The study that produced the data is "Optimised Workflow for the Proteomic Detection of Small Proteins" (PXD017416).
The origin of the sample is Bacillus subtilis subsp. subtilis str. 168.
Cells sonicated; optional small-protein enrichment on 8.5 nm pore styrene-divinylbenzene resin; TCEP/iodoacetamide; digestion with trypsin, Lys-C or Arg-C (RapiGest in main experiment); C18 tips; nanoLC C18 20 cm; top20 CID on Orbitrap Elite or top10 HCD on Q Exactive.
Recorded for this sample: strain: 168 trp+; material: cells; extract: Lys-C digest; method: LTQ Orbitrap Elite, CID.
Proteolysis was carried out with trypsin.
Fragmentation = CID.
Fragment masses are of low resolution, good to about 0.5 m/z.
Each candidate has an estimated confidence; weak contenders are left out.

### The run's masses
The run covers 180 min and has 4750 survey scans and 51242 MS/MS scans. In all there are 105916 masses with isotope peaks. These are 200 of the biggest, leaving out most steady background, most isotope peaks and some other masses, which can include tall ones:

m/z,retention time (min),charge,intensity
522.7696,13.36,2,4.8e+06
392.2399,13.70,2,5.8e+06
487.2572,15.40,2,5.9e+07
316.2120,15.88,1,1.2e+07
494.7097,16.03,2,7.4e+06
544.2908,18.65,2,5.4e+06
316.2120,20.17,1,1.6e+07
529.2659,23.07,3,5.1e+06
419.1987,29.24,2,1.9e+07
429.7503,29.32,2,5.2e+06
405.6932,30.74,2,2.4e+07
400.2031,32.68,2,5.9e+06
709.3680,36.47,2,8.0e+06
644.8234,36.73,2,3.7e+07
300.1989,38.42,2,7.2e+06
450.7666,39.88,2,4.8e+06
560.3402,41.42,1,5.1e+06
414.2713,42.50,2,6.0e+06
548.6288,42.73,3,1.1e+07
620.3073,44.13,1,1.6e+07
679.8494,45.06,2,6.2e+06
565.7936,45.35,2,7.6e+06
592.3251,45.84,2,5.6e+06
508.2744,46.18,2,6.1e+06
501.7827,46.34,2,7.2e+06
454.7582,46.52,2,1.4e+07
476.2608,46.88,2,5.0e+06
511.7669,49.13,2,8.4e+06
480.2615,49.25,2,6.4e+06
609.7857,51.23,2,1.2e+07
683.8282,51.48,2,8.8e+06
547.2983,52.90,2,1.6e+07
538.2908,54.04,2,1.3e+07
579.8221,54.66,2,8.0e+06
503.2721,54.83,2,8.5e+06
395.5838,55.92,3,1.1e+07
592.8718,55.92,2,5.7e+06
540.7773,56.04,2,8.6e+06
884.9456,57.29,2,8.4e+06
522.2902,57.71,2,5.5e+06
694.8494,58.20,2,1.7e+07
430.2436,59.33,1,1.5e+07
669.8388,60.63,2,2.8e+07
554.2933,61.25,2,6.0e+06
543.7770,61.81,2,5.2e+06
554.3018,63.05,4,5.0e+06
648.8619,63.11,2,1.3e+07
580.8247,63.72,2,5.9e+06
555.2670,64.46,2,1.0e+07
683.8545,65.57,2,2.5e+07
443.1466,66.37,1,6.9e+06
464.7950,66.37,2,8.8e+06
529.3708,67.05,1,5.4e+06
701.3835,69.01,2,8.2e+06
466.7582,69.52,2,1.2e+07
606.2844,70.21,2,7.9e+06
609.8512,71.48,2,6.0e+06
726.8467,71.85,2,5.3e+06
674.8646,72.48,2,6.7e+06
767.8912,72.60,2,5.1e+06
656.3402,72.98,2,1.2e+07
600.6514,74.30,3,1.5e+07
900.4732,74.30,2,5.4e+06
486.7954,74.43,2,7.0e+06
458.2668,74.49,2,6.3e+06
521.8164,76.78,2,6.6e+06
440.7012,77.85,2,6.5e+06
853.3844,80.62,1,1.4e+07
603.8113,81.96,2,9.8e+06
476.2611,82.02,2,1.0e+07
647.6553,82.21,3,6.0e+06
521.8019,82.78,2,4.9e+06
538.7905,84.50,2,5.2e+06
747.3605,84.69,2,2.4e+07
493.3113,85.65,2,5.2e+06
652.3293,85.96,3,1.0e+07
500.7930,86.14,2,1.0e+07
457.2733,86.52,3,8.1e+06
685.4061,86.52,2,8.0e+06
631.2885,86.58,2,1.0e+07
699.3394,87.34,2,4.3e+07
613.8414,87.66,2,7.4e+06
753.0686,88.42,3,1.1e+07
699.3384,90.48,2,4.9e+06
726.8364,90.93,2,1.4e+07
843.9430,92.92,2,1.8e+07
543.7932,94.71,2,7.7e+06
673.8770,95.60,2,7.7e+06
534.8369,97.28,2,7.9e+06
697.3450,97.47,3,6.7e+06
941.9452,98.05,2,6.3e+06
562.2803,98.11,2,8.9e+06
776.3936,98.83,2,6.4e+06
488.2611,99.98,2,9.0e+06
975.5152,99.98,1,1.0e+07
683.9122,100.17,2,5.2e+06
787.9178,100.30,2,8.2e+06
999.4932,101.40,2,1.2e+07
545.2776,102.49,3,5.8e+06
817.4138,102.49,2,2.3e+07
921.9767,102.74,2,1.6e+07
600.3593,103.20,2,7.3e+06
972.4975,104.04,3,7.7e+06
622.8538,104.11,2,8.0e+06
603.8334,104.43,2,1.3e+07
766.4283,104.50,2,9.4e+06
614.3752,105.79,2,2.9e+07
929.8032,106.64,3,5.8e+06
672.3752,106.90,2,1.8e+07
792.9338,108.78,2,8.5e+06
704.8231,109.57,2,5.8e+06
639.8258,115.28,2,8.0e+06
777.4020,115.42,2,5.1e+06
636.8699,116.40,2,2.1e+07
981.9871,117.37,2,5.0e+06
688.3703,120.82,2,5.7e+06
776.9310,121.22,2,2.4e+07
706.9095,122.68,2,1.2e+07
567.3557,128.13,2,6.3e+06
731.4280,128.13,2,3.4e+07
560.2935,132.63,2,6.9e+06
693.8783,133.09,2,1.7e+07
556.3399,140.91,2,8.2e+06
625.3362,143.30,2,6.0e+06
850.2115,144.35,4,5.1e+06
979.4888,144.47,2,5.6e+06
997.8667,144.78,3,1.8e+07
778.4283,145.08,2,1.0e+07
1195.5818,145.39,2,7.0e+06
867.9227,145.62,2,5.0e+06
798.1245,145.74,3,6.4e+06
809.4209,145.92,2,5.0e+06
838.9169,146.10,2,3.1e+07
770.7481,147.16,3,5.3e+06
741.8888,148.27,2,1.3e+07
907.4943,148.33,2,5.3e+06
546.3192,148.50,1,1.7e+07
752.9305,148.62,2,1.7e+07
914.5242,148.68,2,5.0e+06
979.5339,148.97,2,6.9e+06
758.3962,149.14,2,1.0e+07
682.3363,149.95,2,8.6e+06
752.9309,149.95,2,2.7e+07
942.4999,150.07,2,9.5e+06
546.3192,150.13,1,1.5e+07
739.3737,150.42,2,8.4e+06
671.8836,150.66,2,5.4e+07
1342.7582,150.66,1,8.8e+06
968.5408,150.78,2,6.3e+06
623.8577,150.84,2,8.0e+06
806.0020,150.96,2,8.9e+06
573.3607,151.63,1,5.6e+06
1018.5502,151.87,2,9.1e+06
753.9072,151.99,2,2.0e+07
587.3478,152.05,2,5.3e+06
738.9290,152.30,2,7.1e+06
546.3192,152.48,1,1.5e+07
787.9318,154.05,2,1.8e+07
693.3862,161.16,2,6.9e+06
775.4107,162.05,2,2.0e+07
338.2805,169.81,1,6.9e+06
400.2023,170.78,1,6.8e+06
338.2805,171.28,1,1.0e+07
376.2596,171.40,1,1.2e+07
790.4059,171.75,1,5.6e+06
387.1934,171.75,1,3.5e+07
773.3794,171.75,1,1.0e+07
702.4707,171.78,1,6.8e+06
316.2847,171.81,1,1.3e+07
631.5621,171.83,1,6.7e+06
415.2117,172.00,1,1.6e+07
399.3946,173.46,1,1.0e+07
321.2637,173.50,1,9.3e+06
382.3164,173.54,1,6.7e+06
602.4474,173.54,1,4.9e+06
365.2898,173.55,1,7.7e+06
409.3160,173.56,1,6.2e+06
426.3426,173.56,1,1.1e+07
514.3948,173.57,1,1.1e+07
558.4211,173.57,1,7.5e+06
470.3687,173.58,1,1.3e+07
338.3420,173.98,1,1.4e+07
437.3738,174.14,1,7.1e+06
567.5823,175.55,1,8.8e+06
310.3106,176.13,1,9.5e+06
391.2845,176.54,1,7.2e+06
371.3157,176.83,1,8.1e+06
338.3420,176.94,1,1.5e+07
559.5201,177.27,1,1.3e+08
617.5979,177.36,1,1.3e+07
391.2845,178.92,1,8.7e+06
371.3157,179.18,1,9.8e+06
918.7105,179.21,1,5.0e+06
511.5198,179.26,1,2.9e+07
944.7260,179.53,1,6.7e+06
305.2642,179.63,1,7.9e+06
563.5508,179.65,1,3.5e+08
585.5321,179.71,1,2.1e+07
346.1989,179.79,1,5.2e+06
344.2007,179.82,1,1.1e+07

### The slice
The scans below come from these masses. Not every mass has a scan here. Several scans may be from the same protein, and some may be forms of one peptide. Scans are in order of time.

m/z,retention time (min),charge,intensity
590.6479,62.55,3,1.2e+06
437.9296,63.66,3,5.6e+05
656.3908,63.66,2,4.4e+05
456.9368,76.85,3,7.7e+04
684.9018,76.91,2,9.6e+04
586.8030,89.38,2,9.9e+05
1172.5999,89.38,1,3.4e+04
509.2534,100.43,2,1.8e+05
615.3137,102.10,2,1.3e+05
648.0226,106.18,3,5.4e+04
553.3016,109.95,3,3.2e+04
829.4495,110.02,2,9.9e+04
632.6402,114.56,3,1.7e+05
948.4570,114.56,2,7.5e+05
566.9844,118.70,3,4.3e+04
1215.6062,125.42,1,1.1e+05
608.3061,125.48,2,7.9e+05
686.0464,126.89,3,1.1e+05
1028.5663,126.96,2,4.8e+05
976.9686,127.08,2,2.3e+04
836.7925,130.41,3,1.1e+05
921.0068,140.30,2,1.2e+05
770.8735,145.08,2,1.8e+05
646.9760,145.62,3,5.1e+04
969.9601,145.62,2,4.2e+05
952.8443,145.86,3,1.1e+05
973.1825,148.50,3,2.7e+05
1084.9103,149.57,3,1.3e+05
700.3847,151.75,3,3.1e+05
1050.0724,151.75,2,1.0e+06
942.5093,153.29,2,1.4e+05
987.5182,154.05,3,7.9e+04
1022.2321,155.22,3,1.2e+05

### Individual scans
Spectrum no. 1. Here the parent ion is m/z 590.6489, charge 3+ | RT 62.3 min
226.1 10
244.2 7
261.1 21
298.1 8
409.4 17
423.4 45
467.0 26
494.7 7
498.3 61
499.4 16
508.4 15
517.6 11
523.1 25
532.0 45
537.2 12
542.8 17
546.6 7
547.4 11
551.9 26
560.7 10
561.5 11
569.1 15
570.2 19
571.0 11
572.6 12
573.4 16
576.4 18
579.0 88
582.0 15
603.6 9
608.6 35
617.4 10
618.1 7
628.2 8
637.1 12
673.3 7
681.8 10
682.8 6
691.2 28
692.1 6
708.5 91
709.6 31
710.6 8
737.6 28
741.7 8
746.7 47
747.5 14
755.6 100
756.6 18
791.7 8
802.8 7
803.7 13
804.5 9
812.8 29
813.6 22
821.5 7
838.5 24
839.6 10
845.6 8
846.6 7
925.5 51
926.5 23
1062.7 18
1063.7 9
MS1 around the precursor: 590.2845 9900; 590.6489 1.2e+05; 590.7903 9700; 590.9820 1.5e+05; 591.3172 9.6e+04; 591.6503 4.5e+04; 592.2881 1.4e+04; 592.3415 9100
Peptide call: (+43.01)-ARVQPLHSTSLFENK
Confidence in the match: medium
From: Ferredoxin--NADP reductase 2 (yumC, O05268), if the peptide is right
Peaks accounted for: 261.1 is y2, 537.2 is y4, 737.6 is y6, 838.5 is y7, 925.5 is y8, 1062.7 is y9, 532.0 is y9(2+), 637.1 is y11(2+), 498.3 is b4, 708.5 is b6, 845.6 is b7, 423.4 is b7(2+), 467.0 is b8(2+), 517.6 is b9(2+), 617.4 is b11(2+), 691.2 is b12(2+), 755.6 is b13(2+), 812.8 is b14(2+), 244.2 is y2-NH3, 821.5 is y7-NH3, 508.4 is b9-H2O(2+), 551.9 is b10-H2O(2+), 608.6 is b11-H2O(2+), 746.7 is b13-H2O(2+), 803.7 is b14-H2O(2+), 499.4 is b4 iso1, 709.6 is b6 iso1, 839.6 is y7 iso1, 926.5 is y8 iso1, 1063.7 is y9 iso1

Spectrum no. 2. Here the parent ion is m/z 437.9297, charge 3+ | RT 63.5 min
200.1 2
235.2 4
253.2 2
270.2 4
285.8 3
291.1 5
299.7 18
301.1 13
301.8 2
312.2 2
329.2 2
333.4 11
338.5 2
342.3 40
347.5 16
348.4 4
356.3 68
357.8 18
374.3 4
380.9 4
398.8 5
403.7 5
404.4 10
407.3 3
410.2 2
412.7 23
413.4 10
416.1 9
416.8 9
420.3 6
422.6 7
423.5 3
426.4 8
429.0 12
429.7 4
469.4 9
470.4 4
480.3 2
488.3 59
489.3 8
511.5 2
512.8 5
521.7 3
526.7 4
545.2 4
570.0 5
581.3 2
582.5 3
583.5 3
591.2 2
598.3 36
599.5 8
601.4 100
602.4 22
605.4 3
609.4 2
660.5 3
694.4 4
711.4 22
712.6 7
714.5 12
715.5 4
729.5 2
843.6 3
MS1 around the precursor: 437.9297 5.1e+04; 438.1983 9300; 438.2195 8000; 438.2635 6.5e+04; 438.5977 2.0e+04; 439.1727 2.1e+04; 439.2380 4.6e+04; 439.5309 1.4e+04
Peptide call: IRAQELINNLK
Confidence in the match: high
From: Ferredoxin--NADP reductase 2 (yumC, O05268)
Peaks accounted for: 374.3 is y3, 488.3 is y4, 601.4 is y5, 301.1 is y5(2+), 714.5 is y6, 357.8 is y6(2+), 843.6 is y7, 270.2 is b2, 469.4 is b4, 598.3 is b5, 299.7 is b5(2+), 711.4 is b6, 412.7 is b7(2+), 583.5 is b10(2+), 694.4 is b6-NH3, 356.3 is b6(2+) or y3-H2O, 489.3 is y4 iso1, 599.5 is b5 iso1, 602.4 is y5 iso1, 712.6 is b6 iso1, 715.5 is y6 iso1

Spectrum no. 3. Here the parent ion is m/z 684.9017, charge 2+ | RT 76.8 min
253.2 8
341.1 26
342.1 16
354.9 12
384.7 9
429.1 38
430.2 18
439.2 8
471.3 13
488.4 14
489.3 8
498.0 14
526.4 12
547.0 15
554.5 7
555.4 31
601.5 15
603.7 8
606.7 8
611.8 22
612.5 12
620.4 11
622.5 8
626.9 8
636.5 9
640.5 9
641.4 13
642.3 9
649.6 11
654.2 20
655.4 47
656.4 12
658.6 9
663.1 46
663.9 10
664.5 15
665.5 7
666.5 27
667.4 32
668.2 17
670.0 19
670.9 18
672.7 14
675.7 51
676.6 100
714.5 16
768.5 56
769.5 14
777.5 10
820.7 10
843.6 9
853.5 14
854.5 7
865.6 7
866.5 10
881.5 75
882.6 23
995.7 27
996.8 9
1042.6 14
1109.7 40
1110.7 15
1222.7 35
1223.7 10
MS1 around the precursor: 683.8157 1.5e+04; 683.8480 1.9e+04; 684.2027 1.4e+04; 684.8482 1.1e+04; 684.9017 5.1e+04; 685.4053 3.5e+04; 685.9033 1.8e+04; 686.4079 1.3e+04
Relative to scan 2, the neutral mass is about 57.02 Da heavier. The peaks in common include scan 2's y4, y5, y6 and y7. Shifted by that mass: scan 2's b4 to 526.4, b5 to 655.4, b6 to 768.5.
Peptide call: (+57.02)-IRAQELINNLK
Confidence in the match: low
From: Ferredoxin--NADP reductase 2 (yumC, O05268), if the peptide is right
Peaks accounted for: 488.4 is y4, 601.5 is y5, 714.5 is y6, 843.6 is y7, 1042.6 is y9, 526.4 is b4, 655.4 is b5, 768.5 is b6, 881.5 is b7, 995.7 is b8, 1109.7 is b9, 555.4 is b9(2+), 1222.7 is b10, 471.3 is y4-NH3, 675.7 is parent-H2O(2+), 656.4 is b5 iso1, 769.5 is b6 iso1, 882.6 is b7 iso1, 996.8 is b8 iso1, 1110.7 is b9 iso1, 1223.7 is b10 iso1

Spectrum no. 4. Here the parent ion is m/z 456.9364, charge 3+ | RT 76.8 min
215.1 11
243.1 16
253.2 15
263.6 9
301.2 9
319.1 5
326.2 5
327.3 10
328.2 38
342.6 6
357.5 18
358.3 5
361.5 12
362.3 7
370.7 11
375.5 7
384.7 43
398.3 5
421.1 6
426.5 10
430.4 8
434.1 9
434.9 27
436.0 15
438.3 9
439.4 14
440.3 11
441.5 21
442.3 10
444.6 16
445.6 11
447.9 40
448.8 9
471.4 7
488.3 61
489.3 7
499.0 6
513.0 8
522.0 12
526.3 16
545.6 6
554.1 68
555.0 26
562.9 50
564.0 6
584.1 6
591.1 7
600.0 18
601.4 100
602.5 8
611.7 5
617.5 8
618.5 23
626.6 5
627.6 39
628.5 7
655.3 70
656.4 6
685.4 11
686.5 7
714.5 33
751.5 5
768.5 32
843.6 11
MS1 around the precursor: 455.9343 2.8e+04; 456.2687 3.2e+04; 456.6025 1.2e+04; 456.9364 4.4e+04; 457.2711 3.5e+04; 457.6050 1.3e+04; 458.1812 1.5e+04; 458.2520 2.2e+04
Relative to scan 2, this peptide measures about 57.02 Da heavier. Recurring here: scan 2's y4, y5, y5(2+), y6 and y7. Shifted by that mass, divided by the ion's charge: that scan's b2 to 327.3, b4 to 526.3, b5 to 655.3, b5(2+) to 328.2, b6 to 768.5.
Peptide call: (+57.02)-IRAQELINNLK
Confidence in the match: low
From: Ferredoxin--NADP reductase 2 (yumC, O05268), if the peptide is right
Peaks accounted for: 488.3 is y4, 601.4 is y5, 301.2 is y5(2+), 714.5 is y6, 843.6 is y7, 522.0 is y9(2+), 600.0 is y10(2+), 327.3 is b2, 398.3 is b3, 526.3 is b4, 263.6 is b4(2+), 655.3 is b5, 328.2 is b5(2+), 768.5 is b6, 384.7 is b6(2+), 441.5 is b7(2+), 602.5 is y5 iso1, 656.4 is b5 iso1

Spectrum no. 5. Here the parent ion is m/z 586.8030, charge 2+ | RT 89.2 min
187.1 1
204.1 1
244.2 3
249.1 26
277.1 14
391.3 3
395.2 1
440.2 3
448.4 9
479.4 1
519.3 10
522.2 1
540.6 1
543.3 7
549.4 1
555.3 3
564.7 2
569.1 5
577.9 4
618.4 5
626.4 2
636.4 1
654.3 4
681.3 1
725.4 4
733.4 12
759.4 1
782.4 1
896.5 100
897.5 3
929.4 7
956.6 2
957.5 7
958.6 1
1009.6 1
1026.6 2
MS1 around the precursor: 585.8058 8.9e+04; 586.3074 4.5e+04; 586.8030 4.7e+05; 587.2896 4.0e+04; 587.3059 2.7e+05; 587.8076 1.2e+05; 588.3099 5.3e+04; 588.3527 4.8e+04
Peptide call: YIYDVAGFPK
Confidence in the match: high
From: Ferredoxin--NADP reductase 2 (yumC, O05268)
Peaks accounted for: 244.2 is y2, 391.3 is y3, 448.4 is y4, 519.3 is y5, 618.4 is y6, 733.4 is y7, 896.5 is y8, 277.1 is b2, 440.2 is b3, 555.3 is b4, 654.3 is b5, 725.4 is b6, 782.4 is b7, 929.4 is b8, 249.1 is a2, 577.9 is parent-H2O(2+), 897.5 is y8 iso1

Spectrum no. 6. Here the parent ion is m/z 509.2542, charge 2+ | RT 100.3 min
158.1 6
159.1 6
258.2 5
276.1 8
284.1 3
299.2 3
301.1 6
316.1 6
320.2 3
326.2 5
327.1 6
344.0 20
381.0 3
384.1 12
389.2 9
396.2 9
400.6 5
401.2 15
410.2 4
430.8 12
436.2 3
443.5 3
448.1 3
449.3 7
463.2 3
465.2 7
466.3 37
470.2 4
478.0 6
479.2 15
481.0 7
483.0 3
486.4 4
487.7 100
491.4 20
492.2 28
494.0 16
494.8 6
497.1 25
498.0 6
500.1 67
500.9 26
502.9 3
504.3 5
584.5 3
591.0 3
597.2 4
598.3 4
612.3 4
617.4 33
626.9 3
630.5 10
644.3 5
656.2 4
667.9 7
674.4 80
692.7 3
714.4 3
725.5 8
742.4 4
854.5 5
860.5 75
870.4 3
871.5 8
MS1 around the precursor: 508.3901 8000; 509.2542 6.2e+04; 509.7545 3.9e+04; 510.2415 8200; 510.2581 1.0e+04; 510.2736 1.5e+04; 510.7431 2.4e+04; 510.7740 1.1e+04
Peptide call: (+43.01)-NWGLDIEK
Confidence in the match: medium
From: Ferredoxin--NADP reductase 2 (yumC, O05268), if the peptide is right
Peaks accounted for: 276.1 is y2, 389.2 is y3, 504.3 is y4, 617.4 is y5, 674.4 is y6, 860.5 is y7, 430.8 is y7(2+), 158.1 is b1, 344.0 is b2, 401.2 is b3, 742.4 is b6, 871.5 is b7, 258.2 is y2-H2O, 326.2 is b2-H2O, 327.1 is b2-NH3, 384.1 is b3-NH3, 612.3 is b5-NH3, 316.1 is a2, 500.1 is parent-H2O(2+)

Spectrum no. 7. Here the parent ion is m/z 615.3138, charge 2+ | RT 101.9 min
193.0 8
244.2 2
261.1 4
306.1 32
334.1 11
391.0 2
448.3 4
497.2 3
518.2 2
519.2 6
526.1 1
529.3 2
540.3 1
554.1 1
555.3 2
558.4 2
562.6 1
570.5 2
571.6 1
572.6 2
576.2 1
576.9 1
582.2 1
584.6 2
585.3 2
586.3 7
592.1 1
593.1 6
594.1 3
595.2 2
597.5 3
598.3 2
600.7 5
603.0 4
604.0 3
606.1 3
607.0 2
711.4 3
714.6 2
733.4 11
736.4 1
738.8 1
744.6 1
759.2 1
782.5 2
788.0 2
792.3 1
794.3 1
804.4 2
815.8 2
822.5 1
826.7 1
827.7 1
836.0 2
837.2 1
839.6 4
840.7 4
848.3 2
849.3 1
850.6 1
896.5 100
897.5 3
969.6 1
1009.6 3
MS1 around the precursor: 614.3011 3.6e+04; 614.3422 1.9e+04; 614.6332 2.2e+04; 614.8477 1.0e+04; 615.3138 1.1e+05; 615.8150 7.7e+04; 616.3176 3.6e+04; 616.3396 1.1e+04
Compared with scan 5, the neutral mass is about 57.02 Da heavier. The peaks in common include that scan's y2, y3, y4, y5, y7 and y8. Moved by the same mass: scan 5's b2 to 334.1, b3 to 497.2, b5 to 711.4, b6 to 782.5.
Peptide call: (+57.02)-YIYDVAGFPK
Confidence in the match: medium
From: Ferredoxin--NADP reductase 2 (yumC, O05268), if the peptide is right
Peaks accounted for: 244.2 is y2, 391.0 is y3, 448.3 is y4, 519.2 is y5, 733.4 is y7, 896.5 is y8, 1009.6 is y9, 334.1 is b2, 497.2 is b3, 711.4 is b5, 782.5 is b6, 193.0 is a1, 306.1 is a2, 897.5 is y8 iso1

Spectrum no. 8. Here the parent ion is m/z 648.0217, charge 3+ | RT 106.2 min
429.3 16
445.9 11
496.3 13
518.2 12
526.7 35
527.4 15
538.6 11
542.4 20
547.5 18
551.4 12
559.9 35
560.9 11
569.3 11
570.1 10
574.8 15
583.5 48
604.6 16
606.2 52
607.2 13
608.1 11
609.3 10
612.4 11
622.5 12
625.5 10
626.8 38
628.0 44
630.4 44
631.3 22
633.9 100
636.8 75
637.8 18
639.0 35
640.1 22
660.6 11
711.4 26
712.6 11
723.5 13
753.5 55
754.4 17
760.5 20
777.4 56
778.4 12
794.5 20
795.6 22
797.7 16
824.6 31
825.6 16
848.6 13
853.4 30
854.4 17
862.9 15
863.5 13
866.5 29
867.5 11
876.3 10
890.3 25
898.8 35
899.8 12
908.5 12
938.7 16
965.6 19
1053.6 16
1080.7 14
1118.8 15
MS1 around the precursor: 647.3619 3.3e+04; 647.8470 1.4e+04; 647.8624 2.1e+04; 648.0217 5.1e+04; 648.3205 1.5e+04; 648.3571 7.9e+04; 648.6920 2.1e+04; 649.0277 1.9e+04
Peptide call: IRAQELINNLK(+43.01)EQMAK
Confidence in the match: fairly high
From: Ferredoxin--NADP reductase 2 (yumC, O05268)
Peaks accounted for: 606.2 is y5, 777.4 is y6, 890.3 is y7, 559.9 is y9(2+), 711.4 is b6, 824.6 is b7, 938.7 is b8, 526.7 is b9(2+), 583.5 is b10(2+), 797.7 is b13(2+), 862.9 is b14(2+), 898.8 is b15(2+), 607.2 is y5 iso1, 778.4 is y6 iso1, 825.6 is b7 iso1

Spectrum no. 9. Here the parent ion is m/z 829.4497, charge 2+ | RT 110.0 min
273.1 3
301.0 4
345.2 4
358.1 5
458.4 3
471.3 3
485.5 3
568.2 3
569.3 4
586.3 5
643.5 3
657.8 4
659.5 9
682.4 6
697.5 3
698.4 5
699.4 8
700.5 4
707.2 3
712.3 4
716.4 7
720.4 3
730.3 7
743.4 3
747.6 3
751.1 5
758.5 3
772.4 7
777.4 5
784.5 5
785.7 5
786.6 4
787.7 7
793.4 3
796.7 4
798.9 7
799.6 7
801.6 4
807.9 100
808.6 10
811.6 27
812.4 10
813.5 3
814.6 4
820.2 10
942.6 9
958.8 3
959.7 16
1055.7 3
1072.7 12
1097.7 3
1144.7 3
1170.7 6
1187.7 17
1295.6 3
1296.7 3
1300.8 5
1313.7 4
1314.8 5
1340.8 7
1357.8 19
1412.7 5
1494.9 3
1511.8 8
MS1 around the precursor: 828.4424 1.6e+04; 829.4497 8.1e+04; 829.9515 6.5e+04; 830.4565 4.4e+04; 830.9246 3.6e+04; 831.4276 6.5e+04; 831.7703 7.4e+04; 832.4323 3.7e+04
Peptide call: NWGLDIEK(+43.01)NSIVVK
Confidence in the match: fairly high
From: Ferredoxin--NADP reductase 2 (yumC, O05268)
Peaks accounted for: 345.2 is y3, 458.4 is y4, 659.5 is y6, 959.7 is y8, 1072.7 is y9, 1187.7 is y10, 1300.8 is y11, 1357.8 is y12, 301.0 is b2, 358.1 is b3, 471.3 is b4, 586.3 is b5, 699.4 is b6, 1313.7 is b11, 1412.7 is b12, 1511.8 is b13, 942.6 is y8-NH3, 1055.7 is y9-NH3, 1170.7 is y10-NH3, 1340.8 is y12-NH3, 568.2 is b5-H2O, 569.3 is b5-NH3, 682.4 is b6-NH3, 1295.6 is b11-H2O, 273.1 is a2, 820.2 is parent-H2O(2+), 700.5 is b6 iso1

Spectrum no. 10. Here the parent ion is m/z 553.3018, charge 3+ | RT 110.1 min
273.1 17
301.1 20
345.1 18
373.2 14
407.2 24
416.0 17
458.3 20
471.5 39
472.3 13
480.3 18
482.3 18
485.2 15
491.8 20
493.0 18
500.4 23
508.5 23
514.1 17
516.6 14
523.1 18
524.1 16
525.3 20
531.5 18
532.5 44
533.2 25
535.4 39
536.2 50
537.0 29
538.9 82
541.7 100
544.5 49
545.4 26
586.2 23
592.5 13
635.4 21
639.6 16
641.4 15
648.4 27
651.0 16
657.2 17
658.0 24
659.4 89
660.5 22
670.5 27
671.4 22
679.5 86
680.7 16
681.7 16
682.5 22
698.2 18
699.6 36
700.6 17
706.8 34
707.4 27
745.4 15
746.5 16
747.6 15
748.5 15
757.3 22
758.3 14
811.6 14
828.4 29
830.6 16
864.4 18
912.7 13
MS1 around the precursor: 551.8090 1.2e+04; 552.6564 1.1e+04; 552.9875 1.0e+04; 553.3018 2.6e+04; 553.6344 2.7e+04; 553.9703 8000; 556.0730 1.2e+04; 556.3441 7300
Same neutral mass as scan 9, in a different charge state and at about the same time. Shared peaks include scan 9's b2, b5, b6, y3, y4 and y6.
Peptide call: NWGLDIEK(+43.01)NSIVVK
Confidence in the match: fairly high
From: Ferredoxin--NADP reductase 2 (yumC, O05268)
Peaks accounted for: 345.1 is y3, 458.3 is y4, 659.4 is y6, 830.6 is y7, 416.0 is y7(2+), 480.3 is y8(2+), 651.0 is y11(2+), 679.5 is y12(2+), 301.1 is b2, 586.2 is b5, 699.6 is b6, 828.4 is b7, 500.4 is b8(2+), 706.8 is b12(2+), 273.1 is a2 or y5(2+), 471.5 is b4 or y8-H2O(2+), 660.5 is y6 iso1, 700.6 is b6 iso1

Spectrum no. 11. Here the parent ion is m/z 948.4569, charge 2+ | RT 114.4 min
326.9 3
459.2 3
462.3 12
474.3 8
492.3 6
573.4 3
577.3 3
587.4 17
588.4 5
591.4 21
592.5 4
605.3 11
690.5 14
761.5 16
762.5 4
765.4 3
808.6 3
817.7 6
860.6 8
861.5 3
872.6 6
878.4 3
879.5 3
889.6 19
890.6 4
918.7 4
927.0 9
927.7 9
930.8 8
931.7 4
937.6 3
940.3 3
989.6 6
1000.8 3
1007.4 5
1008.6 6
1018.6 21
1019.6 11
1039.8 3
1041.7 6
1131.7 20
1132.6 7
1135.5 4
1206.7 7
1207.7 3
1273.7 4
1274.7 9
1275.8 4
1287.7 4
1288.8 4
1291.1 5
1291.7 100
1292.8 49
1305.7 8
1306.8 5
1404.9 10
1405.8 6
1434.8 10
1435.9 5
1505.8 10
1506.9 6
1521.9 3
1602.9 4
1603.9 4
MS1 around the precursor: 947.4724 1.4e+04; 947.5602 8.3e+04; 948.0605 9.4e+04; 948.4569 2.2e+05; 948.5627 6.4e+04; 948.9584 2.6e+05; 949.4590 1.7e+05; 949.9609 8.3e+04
Peptide call: FDQTIC(+57.02)LEQAVESVEK
Confidence in the match: high
From: Ferredoxin--NADP reductase 2 (yumC, O05268)
Peaks accounted for: 462.3 is y4, 591.4 is y5, 690.5 is y6, 761.5 is y7, 889.6 is y8, 1018.6 is y9, 1131.7 is y10, 1291.7 is y11, 1404.9 is y12, 1505.8 is y13, 817.7 is y14(2+), 492.3 is b4, 605.3 is b5, 765.4 is b6, 878.4 is b7, 1007.4 is b8, 1135.5 is b9, 1206.7 is b10, 1305.7 is b11, 1434.8 is b12, 1521.9 is b13, 573.4 is y5-H2O, 872.6 is y8-NH3, 1273.7 is y11-H2O, 1274.7 is y11-NH3, 474.3 is b4-H2O, 587.4 is b5-H2O, 860.6 is b7-H2O, 989.6 is b8-H2O, 1287.7 is b11-H2O, 1602.9 is b14-H2O, 1603.9 is b14-NH3, 592.5 is y5 iso1, 762.5 is y7 iso1, 890.6 is y8 iso1, 1019.6 is y9 iso1, 1132.6 is y10 iso1, 1207.7 is b10 iso1, 1275.8 is y11-NH3 iso1, 1292.8 is y11 iso1, 1306.8 is b11 iso1, 1405.8 is y12 iso1, 1435.9 is b12 iso1, 1506.9 is y13 iso1

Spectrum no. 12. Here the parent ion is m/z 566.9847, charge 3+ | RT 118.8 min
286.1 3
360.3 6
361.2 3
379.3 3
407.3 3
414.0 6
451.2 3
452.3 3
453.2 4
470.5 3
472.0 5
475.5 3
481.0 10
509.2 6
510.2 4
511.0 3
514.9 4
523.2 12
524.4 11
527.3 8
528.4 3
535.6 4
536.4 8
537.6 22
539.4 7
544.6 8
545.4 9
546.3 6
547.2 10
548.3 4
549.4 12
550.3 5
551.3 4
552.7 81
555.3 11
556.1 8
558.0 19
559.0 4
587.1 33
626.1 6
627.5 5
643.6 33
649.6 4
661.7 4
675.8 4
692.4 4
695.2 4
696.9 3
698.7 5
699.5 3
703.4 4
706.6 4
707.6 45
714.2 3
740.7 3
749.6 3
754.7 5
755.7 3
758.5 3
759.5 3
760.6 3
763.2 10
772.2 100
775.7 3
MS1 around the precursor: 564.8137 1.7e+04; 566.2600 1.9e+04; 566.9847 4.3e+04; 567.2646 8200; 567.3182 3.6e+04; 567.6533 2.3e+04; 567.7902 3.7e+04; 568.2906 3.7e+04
Peptide call: (+43.01)-IEQLVLEEVKGDRK
Confidence in the match: fairly high
From: Ferredoxin--NADP reductase 2 (yumC, O05268)
Peaks accounted for: 481.0 is y8(2+), 537.6 is y9(2+), 587.1 is y10(2+), 643.6 is y11(2+), 707.6 is y12(2+), 772.2 is y13(2+), 414.0 is b3, 527.3 is b4, 528.4 is b4 iso1

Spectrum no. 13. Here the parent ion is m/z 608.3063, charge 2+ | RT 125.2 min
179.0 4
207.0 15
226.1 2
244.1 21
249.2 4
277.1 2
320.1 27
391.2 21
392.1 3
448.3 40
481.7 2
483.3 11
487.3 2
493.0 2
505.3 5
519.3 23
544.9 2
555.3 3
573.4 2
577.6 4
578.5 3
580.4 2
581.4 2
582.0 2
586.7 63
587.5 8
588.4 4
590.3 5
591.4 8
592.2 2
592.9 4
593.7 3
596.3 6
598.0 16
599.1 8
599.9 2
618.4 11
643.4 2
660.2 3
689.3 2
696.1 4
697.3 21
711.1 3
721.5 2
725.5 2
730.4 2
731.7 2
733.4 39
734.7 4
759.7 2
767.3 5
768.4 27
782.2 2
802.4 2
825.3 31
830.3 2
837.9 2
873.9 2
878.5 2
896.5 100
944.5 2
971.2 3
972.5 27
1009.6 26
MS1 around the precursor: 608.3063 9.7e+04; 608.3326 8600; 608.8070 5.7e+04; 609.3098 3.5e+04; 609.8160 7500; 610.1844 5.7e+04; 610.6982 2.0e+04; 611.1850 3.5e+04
Compared with scan 5, this peptide measures about 43.01 Da heavier. Recurring here: that scan's y2, y3, y4, y5, y6, y7 and y8. Shifted by that mass: that scan's b2 to 320.1, b3 to 483.3, b5 to 697.3, b6 to 768.4, b7 to 825.3.
Peptide call: (+43.01)-YIYDVAGFPK
Confidence in the match: fairly high
From: Ferredoxin--NADP reductase 2 (yumC, O05268)
Peaks accounted for: 244.1 is y2, 391.2 is y3, 448.3 is y4, 519.3 is y5, 618.4 is y6, 733.4 is y7, 896.5 is y8, 1009.6 is y9, 505.3 is y9(2+), 207.0 is b1, 320.1 is b2, 483.3 is b3, 697.3 is b5, 768.4 is b6, 825.3 is b7, 972.5 is b8, 226.1 is y2-H2O, 179.0 is a1, 392.1 is y3 iso1

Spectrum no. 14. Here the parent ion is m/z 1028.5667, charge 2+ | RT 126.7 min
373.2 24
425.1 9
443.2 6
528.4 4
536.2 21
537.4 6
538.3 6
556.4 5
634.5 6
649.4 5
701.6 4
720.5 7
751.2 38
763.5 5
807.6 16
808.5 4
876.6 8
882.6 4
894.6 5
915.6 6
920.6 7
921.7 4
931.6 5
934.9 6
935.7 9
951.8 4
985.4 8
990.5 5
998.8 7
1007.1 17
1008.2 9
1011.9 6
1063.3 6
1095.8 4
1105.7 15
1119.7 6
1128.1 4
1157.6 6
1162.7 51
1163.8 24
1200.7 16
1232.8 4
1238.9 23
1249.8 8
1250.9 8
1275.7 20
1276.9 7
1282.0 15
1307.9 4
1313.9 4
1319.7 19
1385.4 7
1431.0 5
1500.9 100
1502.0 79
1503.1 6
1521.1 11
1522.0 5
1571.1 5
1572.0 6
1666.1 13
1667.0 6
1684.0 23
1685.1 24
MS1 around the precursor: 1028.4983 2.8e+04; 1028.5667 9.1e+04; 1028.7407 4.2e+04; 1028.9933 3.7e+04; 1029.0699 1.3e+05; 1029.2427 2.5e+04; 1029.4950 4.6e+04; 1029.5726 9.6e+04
Peptide call: IIESLPQLGGQLSALYPEK
Confidence in the match: high
From: Ferredoxin--NADP reductase 2 (yumC, O05268)
Peaks accounted for: 373.2 is y3, 536.2 is y4, 649.4 is y5, 720.5 is y6, 807.6 is y7, 920.6 is y8, 1105.7 is y10, 1162.7 is y11, 1275.7 is y12, 1500.9 is y14, 751.2 is y14(2+), 915.6 is y17(2+), 443.2 is b4, 556.4 is b5, 894.6 is b8, 951.8 is b9, 1249.8 is b12, 1521.1 is b15, 1684.0 is b16, 425.1 is b4-H2O, 763.5 is b7-H2O, 876.6 is b8-H2O, 990.5 is b10-H2O, 1119.7 is b11-NH3, 1232.8 is b12-NH3, 1319.7 is b13-NH3, 1666.1 is b16-H2O, 528.4 is a5, 808.5 is y7 iso1, 921.7 is y8 iso1, 1163.8 is y11 iso1, 1276.9 is y12 iso1, 1502.0 is y14 iso1, 1522.0 is b15 iso1, 1685.1 is b16 iso1

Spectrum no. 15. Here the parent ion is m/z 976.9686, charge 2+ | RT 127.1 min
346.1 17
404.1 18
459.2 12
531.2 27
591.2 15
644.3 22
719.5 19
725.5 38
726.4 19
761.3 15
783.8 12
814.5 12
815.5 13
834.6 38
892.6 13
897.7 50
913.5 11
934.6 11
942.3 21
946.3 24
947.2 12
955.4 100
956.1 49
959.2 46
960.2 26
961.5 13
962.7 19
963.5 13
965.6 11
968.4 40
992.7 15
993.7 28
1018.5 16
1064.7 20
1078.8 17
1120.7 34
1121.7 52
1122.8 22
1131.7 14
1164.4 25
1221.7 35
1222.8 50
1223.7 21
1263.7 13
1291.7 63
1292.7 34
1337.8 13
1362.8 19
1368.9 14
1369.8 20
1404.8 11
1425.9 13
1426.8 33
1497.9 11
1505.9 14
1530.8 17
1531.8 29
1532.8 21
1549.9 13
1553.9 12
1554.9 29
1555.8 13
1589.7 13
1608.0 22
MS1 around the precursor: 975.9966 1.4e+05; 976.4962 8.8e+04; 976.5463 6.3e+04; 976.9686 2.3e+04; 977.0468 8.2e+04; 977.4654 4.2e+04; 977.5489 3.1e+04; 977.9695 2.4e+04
Peptide call: (+57.02)-FDQTIC(+57.02)LEQAVESVEK
Confidence in the match: very low
From: Ferredoxin--NADP reductase 2 (yumC, O05268), if the peptide is right
Peaks accounted for: 591.2 is y5, 761.3 is y7, 1018.5 is y9, 1131.7 is y10, 1291.7 is y11, 1404.8 is y12, 1505.9 is y13, 1263.7 is b10, 531.2 is b4-H2O, 644.3 is b5-H2O, 968.4 is parent-H2O(2+), 1292.7 is y11 iso1

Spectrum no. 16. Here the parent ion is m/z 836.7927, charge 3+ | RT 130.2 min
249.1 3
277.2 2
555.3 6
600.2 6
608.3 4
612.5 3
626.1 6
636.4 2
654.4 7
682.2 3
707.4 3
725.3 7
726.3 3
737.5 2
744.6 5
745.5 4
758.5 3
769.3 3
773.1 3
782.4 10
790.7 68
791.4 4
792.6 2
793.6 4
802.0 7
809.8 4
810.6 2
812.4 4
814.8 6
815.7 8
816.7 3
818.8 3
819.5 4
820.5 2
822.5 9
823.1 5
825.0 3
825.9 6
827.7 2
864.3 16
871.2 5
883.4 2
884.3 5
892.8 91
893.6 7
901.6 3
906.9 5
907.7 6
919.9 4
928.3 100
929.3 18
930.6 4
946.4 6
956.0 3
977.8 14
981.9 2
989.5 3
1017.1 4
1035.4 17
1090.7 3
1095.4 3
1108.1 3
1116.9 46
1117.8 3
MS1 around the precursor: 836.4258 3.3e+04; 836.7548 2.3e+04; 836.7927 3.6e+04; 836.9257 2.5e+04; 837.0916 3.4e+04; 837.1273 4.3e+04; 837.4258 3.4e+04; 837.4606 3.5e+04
Peptide call: YIYDVAGFPK(+43.01)IRAQELINNLK
Confidence in the match: very low
From: Ferredoxin--NADP reductase 2 (yumC, O05268), if the peptide is right
Peaks accounted for: 790.7 is y13(2+), 864.3 is y14(2+), 892.8 is y15(2+), 928.3 is y16(2+), 977.8 is y17(2+), 1035.4 is y18(2+), 1116.9 is y19(2+), 277.2 is b2, 555.3 is b4, 654.4 is b5, 782.4 is b7

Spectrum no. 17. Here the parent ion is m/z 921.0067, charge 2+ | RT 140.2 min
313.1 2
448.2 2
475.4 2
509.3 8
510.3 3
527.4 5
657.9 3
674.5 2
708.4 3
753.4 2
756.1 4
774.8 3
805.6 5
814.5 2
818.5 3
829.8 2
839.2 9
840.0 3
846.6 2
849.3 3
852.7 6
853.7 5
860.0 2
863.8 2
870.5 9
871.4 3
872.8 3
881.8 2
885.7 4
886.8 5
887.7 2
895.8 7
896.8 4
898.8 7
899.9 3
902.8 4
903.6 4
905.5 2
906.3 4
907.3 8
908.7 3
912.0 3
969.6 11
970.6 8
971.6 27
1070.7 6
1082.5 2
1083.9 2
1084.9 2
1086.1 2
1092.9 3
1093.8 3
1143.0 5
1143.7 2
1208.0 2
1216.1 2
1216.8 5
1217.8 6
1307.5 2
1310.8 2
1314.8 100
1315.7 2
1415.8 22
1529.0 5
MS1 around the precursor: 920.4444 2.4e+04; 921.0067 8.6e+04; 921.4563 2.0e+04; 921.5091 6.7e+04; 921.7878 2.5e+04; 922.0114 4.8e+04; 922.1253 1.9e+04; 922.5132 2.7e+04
Peptide call: VNVLTPFVPAELIGEDK
Confidence in the match: high
From: Ferredoxin--NADP reductase 2 (yumC, O05268)
Peaks accounted for: 674.5 is y6, 971.6 is y9, 1070.7 is y10, 1217.8 is y11, 1314.8 is y12, 1415.8 is y13, 1529.0 is y14, 814.5 is y15(2+), 527.4 is b5, 870.5 is b8, 852.7 is b8-H2O, 871.4 is b8 iso1, 1315.7 is y12 iso1

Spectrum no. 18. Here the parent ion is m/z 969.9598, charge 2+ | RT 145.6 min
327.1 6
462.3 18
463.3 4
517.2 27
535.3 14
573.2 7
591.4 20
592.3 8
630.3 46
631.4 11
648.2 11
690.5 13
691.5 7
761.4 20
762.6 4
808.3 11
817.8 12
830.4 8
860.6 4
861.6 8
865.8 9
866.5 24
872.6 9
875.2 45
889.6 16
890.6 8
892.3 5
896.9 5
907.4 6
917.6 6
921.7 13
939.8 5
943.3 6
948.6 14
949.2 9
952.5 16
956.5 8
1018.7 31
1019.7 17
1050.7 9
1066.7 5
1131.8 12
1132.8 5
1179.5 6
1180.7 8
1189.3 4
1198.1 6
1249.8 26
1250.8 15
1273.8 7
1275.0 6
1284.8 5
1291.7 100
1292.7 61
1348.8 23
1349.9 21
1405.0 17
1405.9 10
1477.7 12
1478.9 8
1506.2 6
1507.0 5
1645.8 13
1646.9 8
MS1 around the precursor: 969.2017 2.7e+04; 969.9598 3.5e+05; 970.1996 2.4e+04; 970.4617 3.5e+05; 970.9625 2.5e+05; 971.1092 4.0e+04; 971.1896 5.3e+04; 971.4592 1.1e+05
Relative to scan 11, this peptide measures about 43.01 Da heavier. Recurring here: scan 11's y6, y7, y8, y9, y10, y11, y12 and y14(2+). Moved by the same mass: that scan's b4 to 535.3, b6 to 808.3, b7 to 921.7, b8 to 1050.7, b10 to 1249.8.
Peptide call: (+43.01)-FDQTIC(+57.02)LEQAVESVEK
Confidence in the match: fairly high
From: Ferredoxin--NADP reductase 2 (yumC, O05268)
Peaks accounted for: 462.3 is y4, 591.4 is y5, 690.5 is y6, 761.4 is y7, 889.6 is y8, 1018.7 is y9, 1131.8 is y10, 1291.7 is y11, 1405.0 is y12, 817.8 is y14(2+), 875.2 is y15(2+), 535.3 is b4, 808.3 is b6, 921.7 is b7, 1050.7 is b8, 1249.8 is b10, 1348.8 is b11, 1477.7 is b12, 872.6 is y8-NH3, 1273.8 is y11-H2O, 517.2 is b4-H2O, 630.3 is b5-H2O, 1645.8 is b14-H2O, 463.3 is y4 iso1, 592.3 is y5 iso1, 691.5 is y6 iso1, 762.6 is y7 iso1, 890.6 is y8 iso1, 1019.7 is y9 iso1, 1132.8 is y10 iso1, 1250.8 is b10 iso1, 1292.7 is y11 iso1, 1349.9 is b11 iso1, 1405.9 is y12 iso1

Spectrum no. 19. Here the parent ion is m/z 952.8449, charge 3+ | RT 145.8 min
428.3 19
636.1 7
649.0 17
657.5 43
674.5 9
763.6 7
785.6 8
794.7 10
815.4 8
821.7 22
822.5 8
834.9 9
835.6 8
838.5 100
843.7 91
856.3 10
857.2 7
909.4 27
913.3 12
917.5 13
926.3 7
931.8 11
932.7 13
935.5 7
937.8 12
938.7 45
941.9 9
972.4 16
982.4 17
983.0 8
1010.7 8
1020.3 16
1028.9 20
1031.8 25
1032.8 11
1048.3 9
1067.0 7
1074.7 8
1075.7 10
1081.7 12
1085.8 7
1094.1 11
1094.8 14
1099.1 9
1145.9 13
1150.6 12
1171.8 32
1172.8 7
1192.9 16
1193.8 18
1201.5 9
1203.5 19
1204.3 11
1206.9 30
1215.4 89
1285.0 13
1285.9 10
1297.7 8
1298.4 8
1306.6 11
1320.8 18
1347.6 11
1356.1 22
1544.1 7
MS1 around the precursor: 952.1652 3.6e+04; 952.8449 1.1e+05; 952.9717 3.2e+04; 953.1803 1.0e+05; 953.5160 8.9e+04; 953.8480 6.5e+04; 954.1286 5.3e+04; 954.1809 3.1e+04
Peptide call: no reliable match

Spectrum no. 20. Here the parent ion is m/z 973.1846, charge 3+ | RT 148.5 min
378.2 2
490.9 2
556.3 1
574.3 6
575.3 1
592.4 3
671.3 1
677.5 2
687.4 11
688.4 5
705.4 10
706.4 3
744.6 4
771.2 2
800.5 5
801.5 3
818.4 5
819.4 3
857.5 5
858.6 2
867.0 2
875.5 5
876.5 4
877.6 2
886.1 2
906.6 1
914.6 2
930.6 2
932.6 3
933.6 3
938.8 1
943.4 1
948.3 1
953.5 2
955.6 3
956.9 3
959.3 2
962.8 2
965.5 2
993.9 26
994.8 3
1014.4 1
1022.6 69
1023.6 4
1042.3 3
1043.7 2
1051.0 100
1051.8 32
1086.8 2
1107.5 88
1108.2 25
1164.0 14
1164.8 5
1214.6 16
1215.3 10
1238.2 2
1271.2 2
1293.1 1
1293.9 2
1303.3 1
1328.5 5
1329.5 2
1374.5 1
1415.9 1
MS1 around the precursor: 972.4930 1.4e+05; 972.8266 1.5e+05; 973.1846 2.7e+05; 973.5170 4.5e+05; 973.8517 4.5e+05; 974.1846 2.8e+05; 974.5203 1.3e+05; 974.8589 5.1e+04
Peptide call: VYDITIIGGGPVGLFTAFYGGMRQASVK
Confidence in the match: high
From: Ferredoxin--NADP reductase 2 (yumC, O05268)
Peaks accounted for: 933.6 is y9, 867.0 is y16(2+), 993.9 is y19(2+), 1051.0 is y21(2+), 1107.5 is y22(2+), 1164.0 is y23(2+), 592.4 is b5, 705.4 is b6, 818.4 is b7, 875.5 is b8, 932.6 is b9, 574.3 is b5-H2O, 687.4 is b6-H2O, 800.5 is b7-H2O, 857.5 is b8-H2O, 1214.6 is y24(2+) or a13, 575.3 is b5-H2O iso1, 706.4 is b6 iso1, 858.6 is b8-H2O iso1

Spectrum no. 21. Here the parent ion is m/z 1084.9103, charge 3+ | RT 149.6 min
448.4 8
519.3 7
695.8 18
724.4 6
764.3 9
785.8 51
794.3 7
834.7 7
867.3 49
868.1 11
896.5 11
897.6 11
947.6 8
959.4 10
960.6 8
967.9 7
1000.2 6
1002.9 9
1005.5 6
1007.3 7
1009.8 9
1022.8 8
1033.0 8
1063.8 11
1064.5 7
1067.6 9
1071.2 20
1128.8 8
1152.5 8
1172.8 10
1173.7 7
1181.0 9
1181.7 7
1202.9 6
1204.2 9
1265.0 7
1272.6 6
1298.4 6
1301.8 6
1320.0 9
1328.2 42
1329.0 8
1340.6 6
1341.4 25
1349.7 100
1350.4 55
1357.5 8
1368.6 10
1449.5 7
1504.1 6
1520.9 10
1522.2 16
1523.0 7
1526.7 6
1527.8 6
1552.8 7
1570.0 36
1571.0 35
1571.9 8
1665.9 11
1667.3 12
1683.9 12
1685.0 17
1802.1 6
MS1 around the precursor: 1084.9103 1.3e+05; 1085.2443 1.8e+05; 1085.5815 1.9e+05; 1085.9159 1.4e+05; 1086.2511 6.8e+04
Peptide call: IIESLPQLGGQLSALYPEK(+43.01)YIYDVAGFPK
Confidence in the match: very low
From: Ferredoxin--NADP reductase 2 (yumC, O05268), if the peptide is right
Peaks accounted for: 448.4 is y4, 519.3 is y5, 896.5 is y8, 1172.8 is y10, 1570.0 is y13, 785.8 is y13(2+), 867.3 is y14(2+), 959.4 is y16(2+), 1002.9 is y17(2+), 1349.7 is y24(2+), 1449.5 is y26(2+), 1520.9 is b15, 1683.9 is b16, 1552.8 is y13-NH3, 764.3 is b7-NH3, 695.8 is b14-H2O(2+), 1665.9 is b16-H2O, 1009.8 is y9 or y27(3+), 1173.7 is y10 iso1, 1571.0 is y13 iso1

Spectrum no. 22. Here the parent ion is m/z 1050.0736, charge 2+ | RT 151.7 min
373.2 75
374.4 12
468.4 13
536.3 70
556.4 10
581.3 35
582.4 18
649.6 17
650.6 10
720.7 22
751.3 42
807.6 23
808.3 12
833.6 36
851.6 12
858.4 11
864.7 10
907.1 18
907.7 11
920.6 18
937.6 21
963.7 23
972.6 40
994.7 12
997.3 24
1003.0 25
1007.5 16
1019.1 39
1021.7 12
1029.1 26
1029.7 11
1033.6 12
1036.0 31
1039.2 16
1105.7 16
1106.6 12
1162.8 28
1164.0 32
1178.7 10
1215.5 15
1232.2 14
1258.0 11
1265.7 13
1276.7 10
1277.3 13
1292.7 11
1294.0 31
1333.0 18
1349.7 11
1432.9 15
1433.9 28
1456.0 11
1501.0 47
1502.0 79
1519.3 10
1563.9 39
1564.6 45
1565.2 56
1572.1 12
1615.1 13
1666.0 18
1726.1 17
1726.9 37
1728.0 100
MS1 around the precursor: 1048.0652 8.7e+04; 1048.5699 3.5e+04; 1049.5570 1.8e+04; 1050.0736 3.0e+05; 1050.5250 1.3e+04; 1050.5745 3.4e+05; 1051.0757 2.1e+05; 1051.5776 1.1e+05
Compared with scan 14, this peptide measures about 43.01 Da heavier. Recurring here: that scan's y3, y4, y5, y6, y10, y11, y14 and y14(2+). Moved by the same mass: that scan's b8 to 937.6, b9 to 994.7, b12 to 1292.7, b15 to 1563.9, b16 to 1726.9.
Peptide call: (+43.01)-IIESLPQLGGQLSALYPEK
Confidence in the match: fairly high
From: Ferredoxin--NADP reductase 2 (yumC, O05268)
Peaks accounted for: 373.2 is y3, 536.3 is y4, 649.6 is y5, 720.7 is y6, 1105.7 is y10, 1162.8 is y11, 1501.0 is y14, 751.3 is y14(2+), 937.6 is b8, 994.7 is b9, 1292.7 is b12, 1563.9 is b15, 1726.9 is b16, 468.4 is b4-H2O, 581.3 is b5-H2O, 1033.6 is b10-H2O, 1432.9 is b14-H2O, 1433.9 is b14-NH3, 807.6 is y7 or b7-NH3, 920.6 is y8 or b8-NH3, 374.4 is y3 iso1, 582.4 is b5-H2O iso1, 1106.6 is y10 iso1

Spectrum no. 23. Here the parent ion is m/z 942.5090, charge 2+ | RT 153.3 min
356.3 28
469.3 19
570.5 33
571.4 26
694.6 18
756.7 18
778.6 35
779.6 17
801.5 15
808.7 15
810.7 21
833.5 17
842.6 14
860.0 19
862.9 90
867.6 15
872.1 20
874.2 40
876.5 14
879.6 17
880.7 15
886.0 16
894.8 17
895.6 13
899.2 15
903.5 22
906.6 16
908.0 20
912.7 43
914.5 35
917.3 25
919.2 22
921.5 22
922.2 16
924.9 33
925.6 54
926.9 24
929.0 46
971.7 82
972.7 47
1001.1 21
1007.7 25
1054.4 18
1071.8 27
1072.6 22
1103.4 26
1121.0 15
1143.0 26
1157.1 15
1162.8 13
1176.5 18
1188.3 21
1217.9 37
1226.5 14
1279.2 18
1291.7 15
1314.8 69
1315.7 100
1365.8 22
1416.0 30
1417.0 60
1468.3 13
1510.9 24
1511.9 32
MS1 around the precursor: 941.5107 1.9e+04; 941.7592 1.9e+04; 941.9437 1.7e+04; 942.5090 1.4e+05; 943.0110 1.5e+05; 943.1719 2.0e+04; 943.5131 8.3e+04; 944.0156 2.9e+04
Peptide call: (+43.01)-VNVLTPFVPAELIGEDK
Confidence in the match: very low
From: Ferredoxin--NADP reductase 2 (yumC, O05268), if the peptide is right
Peaks accounted for: 971.7 is y9, 1217.9 is y11, 1314.8 is y12, 1416.0 is y13, 356.3 is b3, 469.3 is b4, 570.5 is b5, 1510.9 is y14-H2O, 895.6 is b8-H2O, 972.7 is y9 iso1

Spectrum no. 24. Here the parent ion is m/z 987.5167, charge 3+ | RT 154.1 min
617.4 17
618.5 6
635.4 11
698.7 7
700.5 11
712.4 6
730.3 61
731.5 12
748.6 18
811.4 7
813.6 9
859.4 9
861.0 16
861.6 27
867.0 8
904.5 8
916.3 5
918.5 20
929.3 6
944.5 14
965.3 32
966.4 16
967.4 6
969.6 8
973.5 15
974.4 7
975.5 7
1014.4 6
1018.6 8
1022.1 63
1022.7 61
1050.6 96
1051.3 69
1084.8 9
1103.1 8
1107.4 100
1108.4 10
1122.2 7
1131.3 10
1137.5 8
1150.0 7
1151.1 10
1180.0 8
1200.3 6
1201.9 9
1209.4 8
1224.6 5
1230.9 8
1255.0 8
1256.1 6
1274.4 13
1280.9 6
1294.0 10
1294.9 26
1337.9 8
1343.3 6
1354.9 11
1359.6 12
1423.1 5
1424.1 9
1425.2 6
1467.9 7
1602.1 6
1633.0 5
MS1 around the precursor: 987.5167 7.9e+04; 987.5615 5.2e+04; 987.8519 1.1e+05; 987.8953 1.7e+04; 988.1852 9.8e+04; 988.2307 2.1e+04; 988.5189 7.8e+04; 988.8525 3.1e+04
Peptide call: (+43.01)-VYDITIIGGGPVGLFTAFYGGMRQASVK
Confidence in the match: low
From: Ferredoxin--NADP reductase 2 (yumC, O05268), if the peptide is right
Peaks accounted for: 867.0 is y16(2+), 965.3 is y18(2+), 1022.1 is y20(2+), 1050.6 is y21(2+), 1107.4 is y22(2+), 635.4 is b5, 748.6 is b6, 861.6 is b7, 918.5 is b8, 617.4 is b5-H2O, 730.3 is b6-H2O, 859.4 is b17(2+) or y8-NH3, 618.5 is b5-H2O iso1, 731.5 is b6-H2O iso1

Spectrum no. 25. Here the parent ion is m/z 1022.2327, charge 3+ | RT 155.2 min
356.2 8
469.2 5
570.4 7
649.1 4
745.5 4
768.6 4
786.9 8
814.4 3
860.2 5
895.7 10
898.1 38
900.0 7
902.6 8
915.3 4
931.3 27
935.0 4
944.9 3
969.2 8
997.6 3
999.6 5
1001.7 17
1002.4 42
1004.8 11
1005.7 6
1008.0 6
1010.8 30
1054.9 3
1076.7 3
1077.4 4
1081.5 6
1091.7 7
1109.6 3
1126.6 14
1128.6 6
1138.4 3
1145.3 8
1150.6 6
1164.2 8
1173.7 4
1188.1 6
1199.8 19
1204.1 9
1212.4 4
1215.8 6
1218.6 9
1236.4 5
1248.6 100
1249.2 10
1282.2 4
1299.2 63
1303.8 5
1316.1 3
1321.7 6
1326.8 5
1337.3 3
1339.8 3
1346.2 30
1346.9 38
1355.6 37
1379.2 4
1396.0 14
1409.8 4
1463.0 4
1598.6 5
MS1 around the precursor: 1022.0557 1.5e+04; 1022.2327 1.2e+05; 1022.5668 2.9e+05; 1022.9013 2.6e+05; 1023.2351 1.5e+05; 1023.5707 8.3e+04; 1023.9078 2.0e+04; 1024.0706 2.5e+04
Peptide call: (+43.01)-VNVLTPFVPAELIGEDKIEQLVLEEVK
Confidence in the match: low
From: Ferredoxin--NADP reductase 2 (yumC, O05268), if the peptide is right
Peaks accounted for: 786.9 is y13(2+), 1076.7 is y19(2+), 1126.6 is y20(2+), 1248.6 is y22(2+), 1355.6 is y24(2+), 356.2 is b3, 469.2 is b4, 570.4 is b5, 814.4 is b7, 1010.8 is b9, 1081.5 is b10, 1054.9 is b19(2+), 1396.0 is y25-H2O(2+), 969.2 is y26-H2O(3+), 895.7 is b8-H2O, 931.3 is y25-H2O(3+) or y25-NH3(3+), 1199.8 is y10 or y21(2+)

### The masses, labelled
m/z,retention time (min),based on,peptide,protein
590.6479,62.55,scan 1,(+43.01)-ARVQPLHSTSLFENK (uncertain),"yumC, if the peptide is right"
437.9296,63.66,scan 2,IRAQELINNLK,yumC
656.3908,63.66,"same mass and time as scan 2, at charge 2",IRAQELINNLK,yumC
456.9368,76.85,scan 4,(+57.02)-IRAQELINNLK (uncertain),"yumC, if the peptide is right"
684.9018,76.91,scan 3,(+57.02)-IRAQELINNLK (uncertain),"yumC, if the peptide is right"
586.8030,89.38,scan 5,YIYDVAGFPK,yumC
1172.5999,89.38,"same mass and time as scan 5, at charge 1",YIYDVAGFPK,yumC
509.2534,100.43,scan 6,(+43.01)-NWGLDIEK (uncertain),"yumC, if the peptide is right"
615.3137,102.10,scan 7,(+57.02)-YIYDVAGFPK (uncertain),"yumC, if the peptide is right"
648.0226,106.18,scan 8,IRAQELINNLK(+43.01)EQMAK,yumC
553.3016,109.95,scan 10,NWGLDIEK(+43.01)NSIVVK,yumC
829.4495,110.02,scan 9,NWGLDIEK(+43.01)NSIVVK,yumC
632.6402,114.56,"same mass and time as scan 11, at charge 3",FDQTIC(+57.02)LEQAVESVEK,yumC
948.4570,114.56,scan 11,FDQTIC(+57.02)LEQAVESVEK,yumC
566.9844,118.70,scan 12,(+43.01)-IEQLVLEEVKGDRK,yumC
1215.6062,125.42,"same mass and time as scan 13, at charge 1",(+43.01)-YIYDVAGFPK,yumC
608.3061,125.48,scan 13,(+43.01)-YIYDVAGFPK,yumC
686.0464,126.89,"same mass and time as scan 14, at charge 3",IIESLPQLGGQLSALYPEK,yumC
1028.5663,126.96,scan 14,IIESLPQLGGQLSALYPEK,yumC
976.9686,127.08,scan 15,(+57.02)-FDQTIC(+57.02)LEQAVESVEK (only a guess),"yumC, if the peptide is right"
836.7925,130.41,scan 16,YIYDVAGFPK(+43.01)IRAQELINNLK (only a guess),"yumC, if the peptide is right"
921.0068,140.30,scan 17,VNVLTPFVPAELIGEDK,yumC
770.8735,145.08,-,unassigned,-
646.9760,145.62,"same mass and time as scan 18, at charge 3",(+43.01)-FDQTIC(+57.02)LEQAVESVEK,yumC
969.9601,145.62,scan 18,(+43.01)-FDQTIC(+57.02)LEQAVESVEK,yumC
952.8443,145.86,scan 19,unassigned,-
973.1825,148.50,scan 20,VYDITIIGGGPVGLFTAFYGGMRQASVK,yumC
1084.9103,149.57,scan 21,IIESLPQLGGQLSALYPEK(+43.01)YIYDVAGFPK (only a guess),"yumC, if the peptide is right"
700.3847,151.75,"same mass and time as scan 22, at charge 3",(+43.01)-IIESLPQLGGQLSALYPEK,yumC
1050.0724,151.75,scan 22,(+43.01)-IIESLPQLGGQLSALYPEK,yumC
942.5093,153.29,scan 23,(+43.01)-VNVLTPFVPAELIGEDK (only a guess),"yumC, if the peptide is right"
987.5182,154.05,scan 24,(+43.01)-VYDITIIGGGPVGLFTAFYGGMRQASVK (only a guess),"yumC, if the peptide is right"
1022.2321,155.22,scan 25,(+43.01)-VNVLTPFVPAELIGEDKIEQLVLEEVK (only a guess),"yumC, if the peptide is right"

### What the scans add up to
- Scans 2, 5, 8, 9, 10, 11, 12, 13, 14, 17, 18, 20 and 22: 9 peptides of Ferredoxin--NADP reductase 2 (yumC, O05268). These scans cover residues 7-95, 204-234 and 257-270 of its 332 residues. Scans 1, 3, 4, 6, 7, 15, 16, 21, 23, 24 and 25 may belong here too.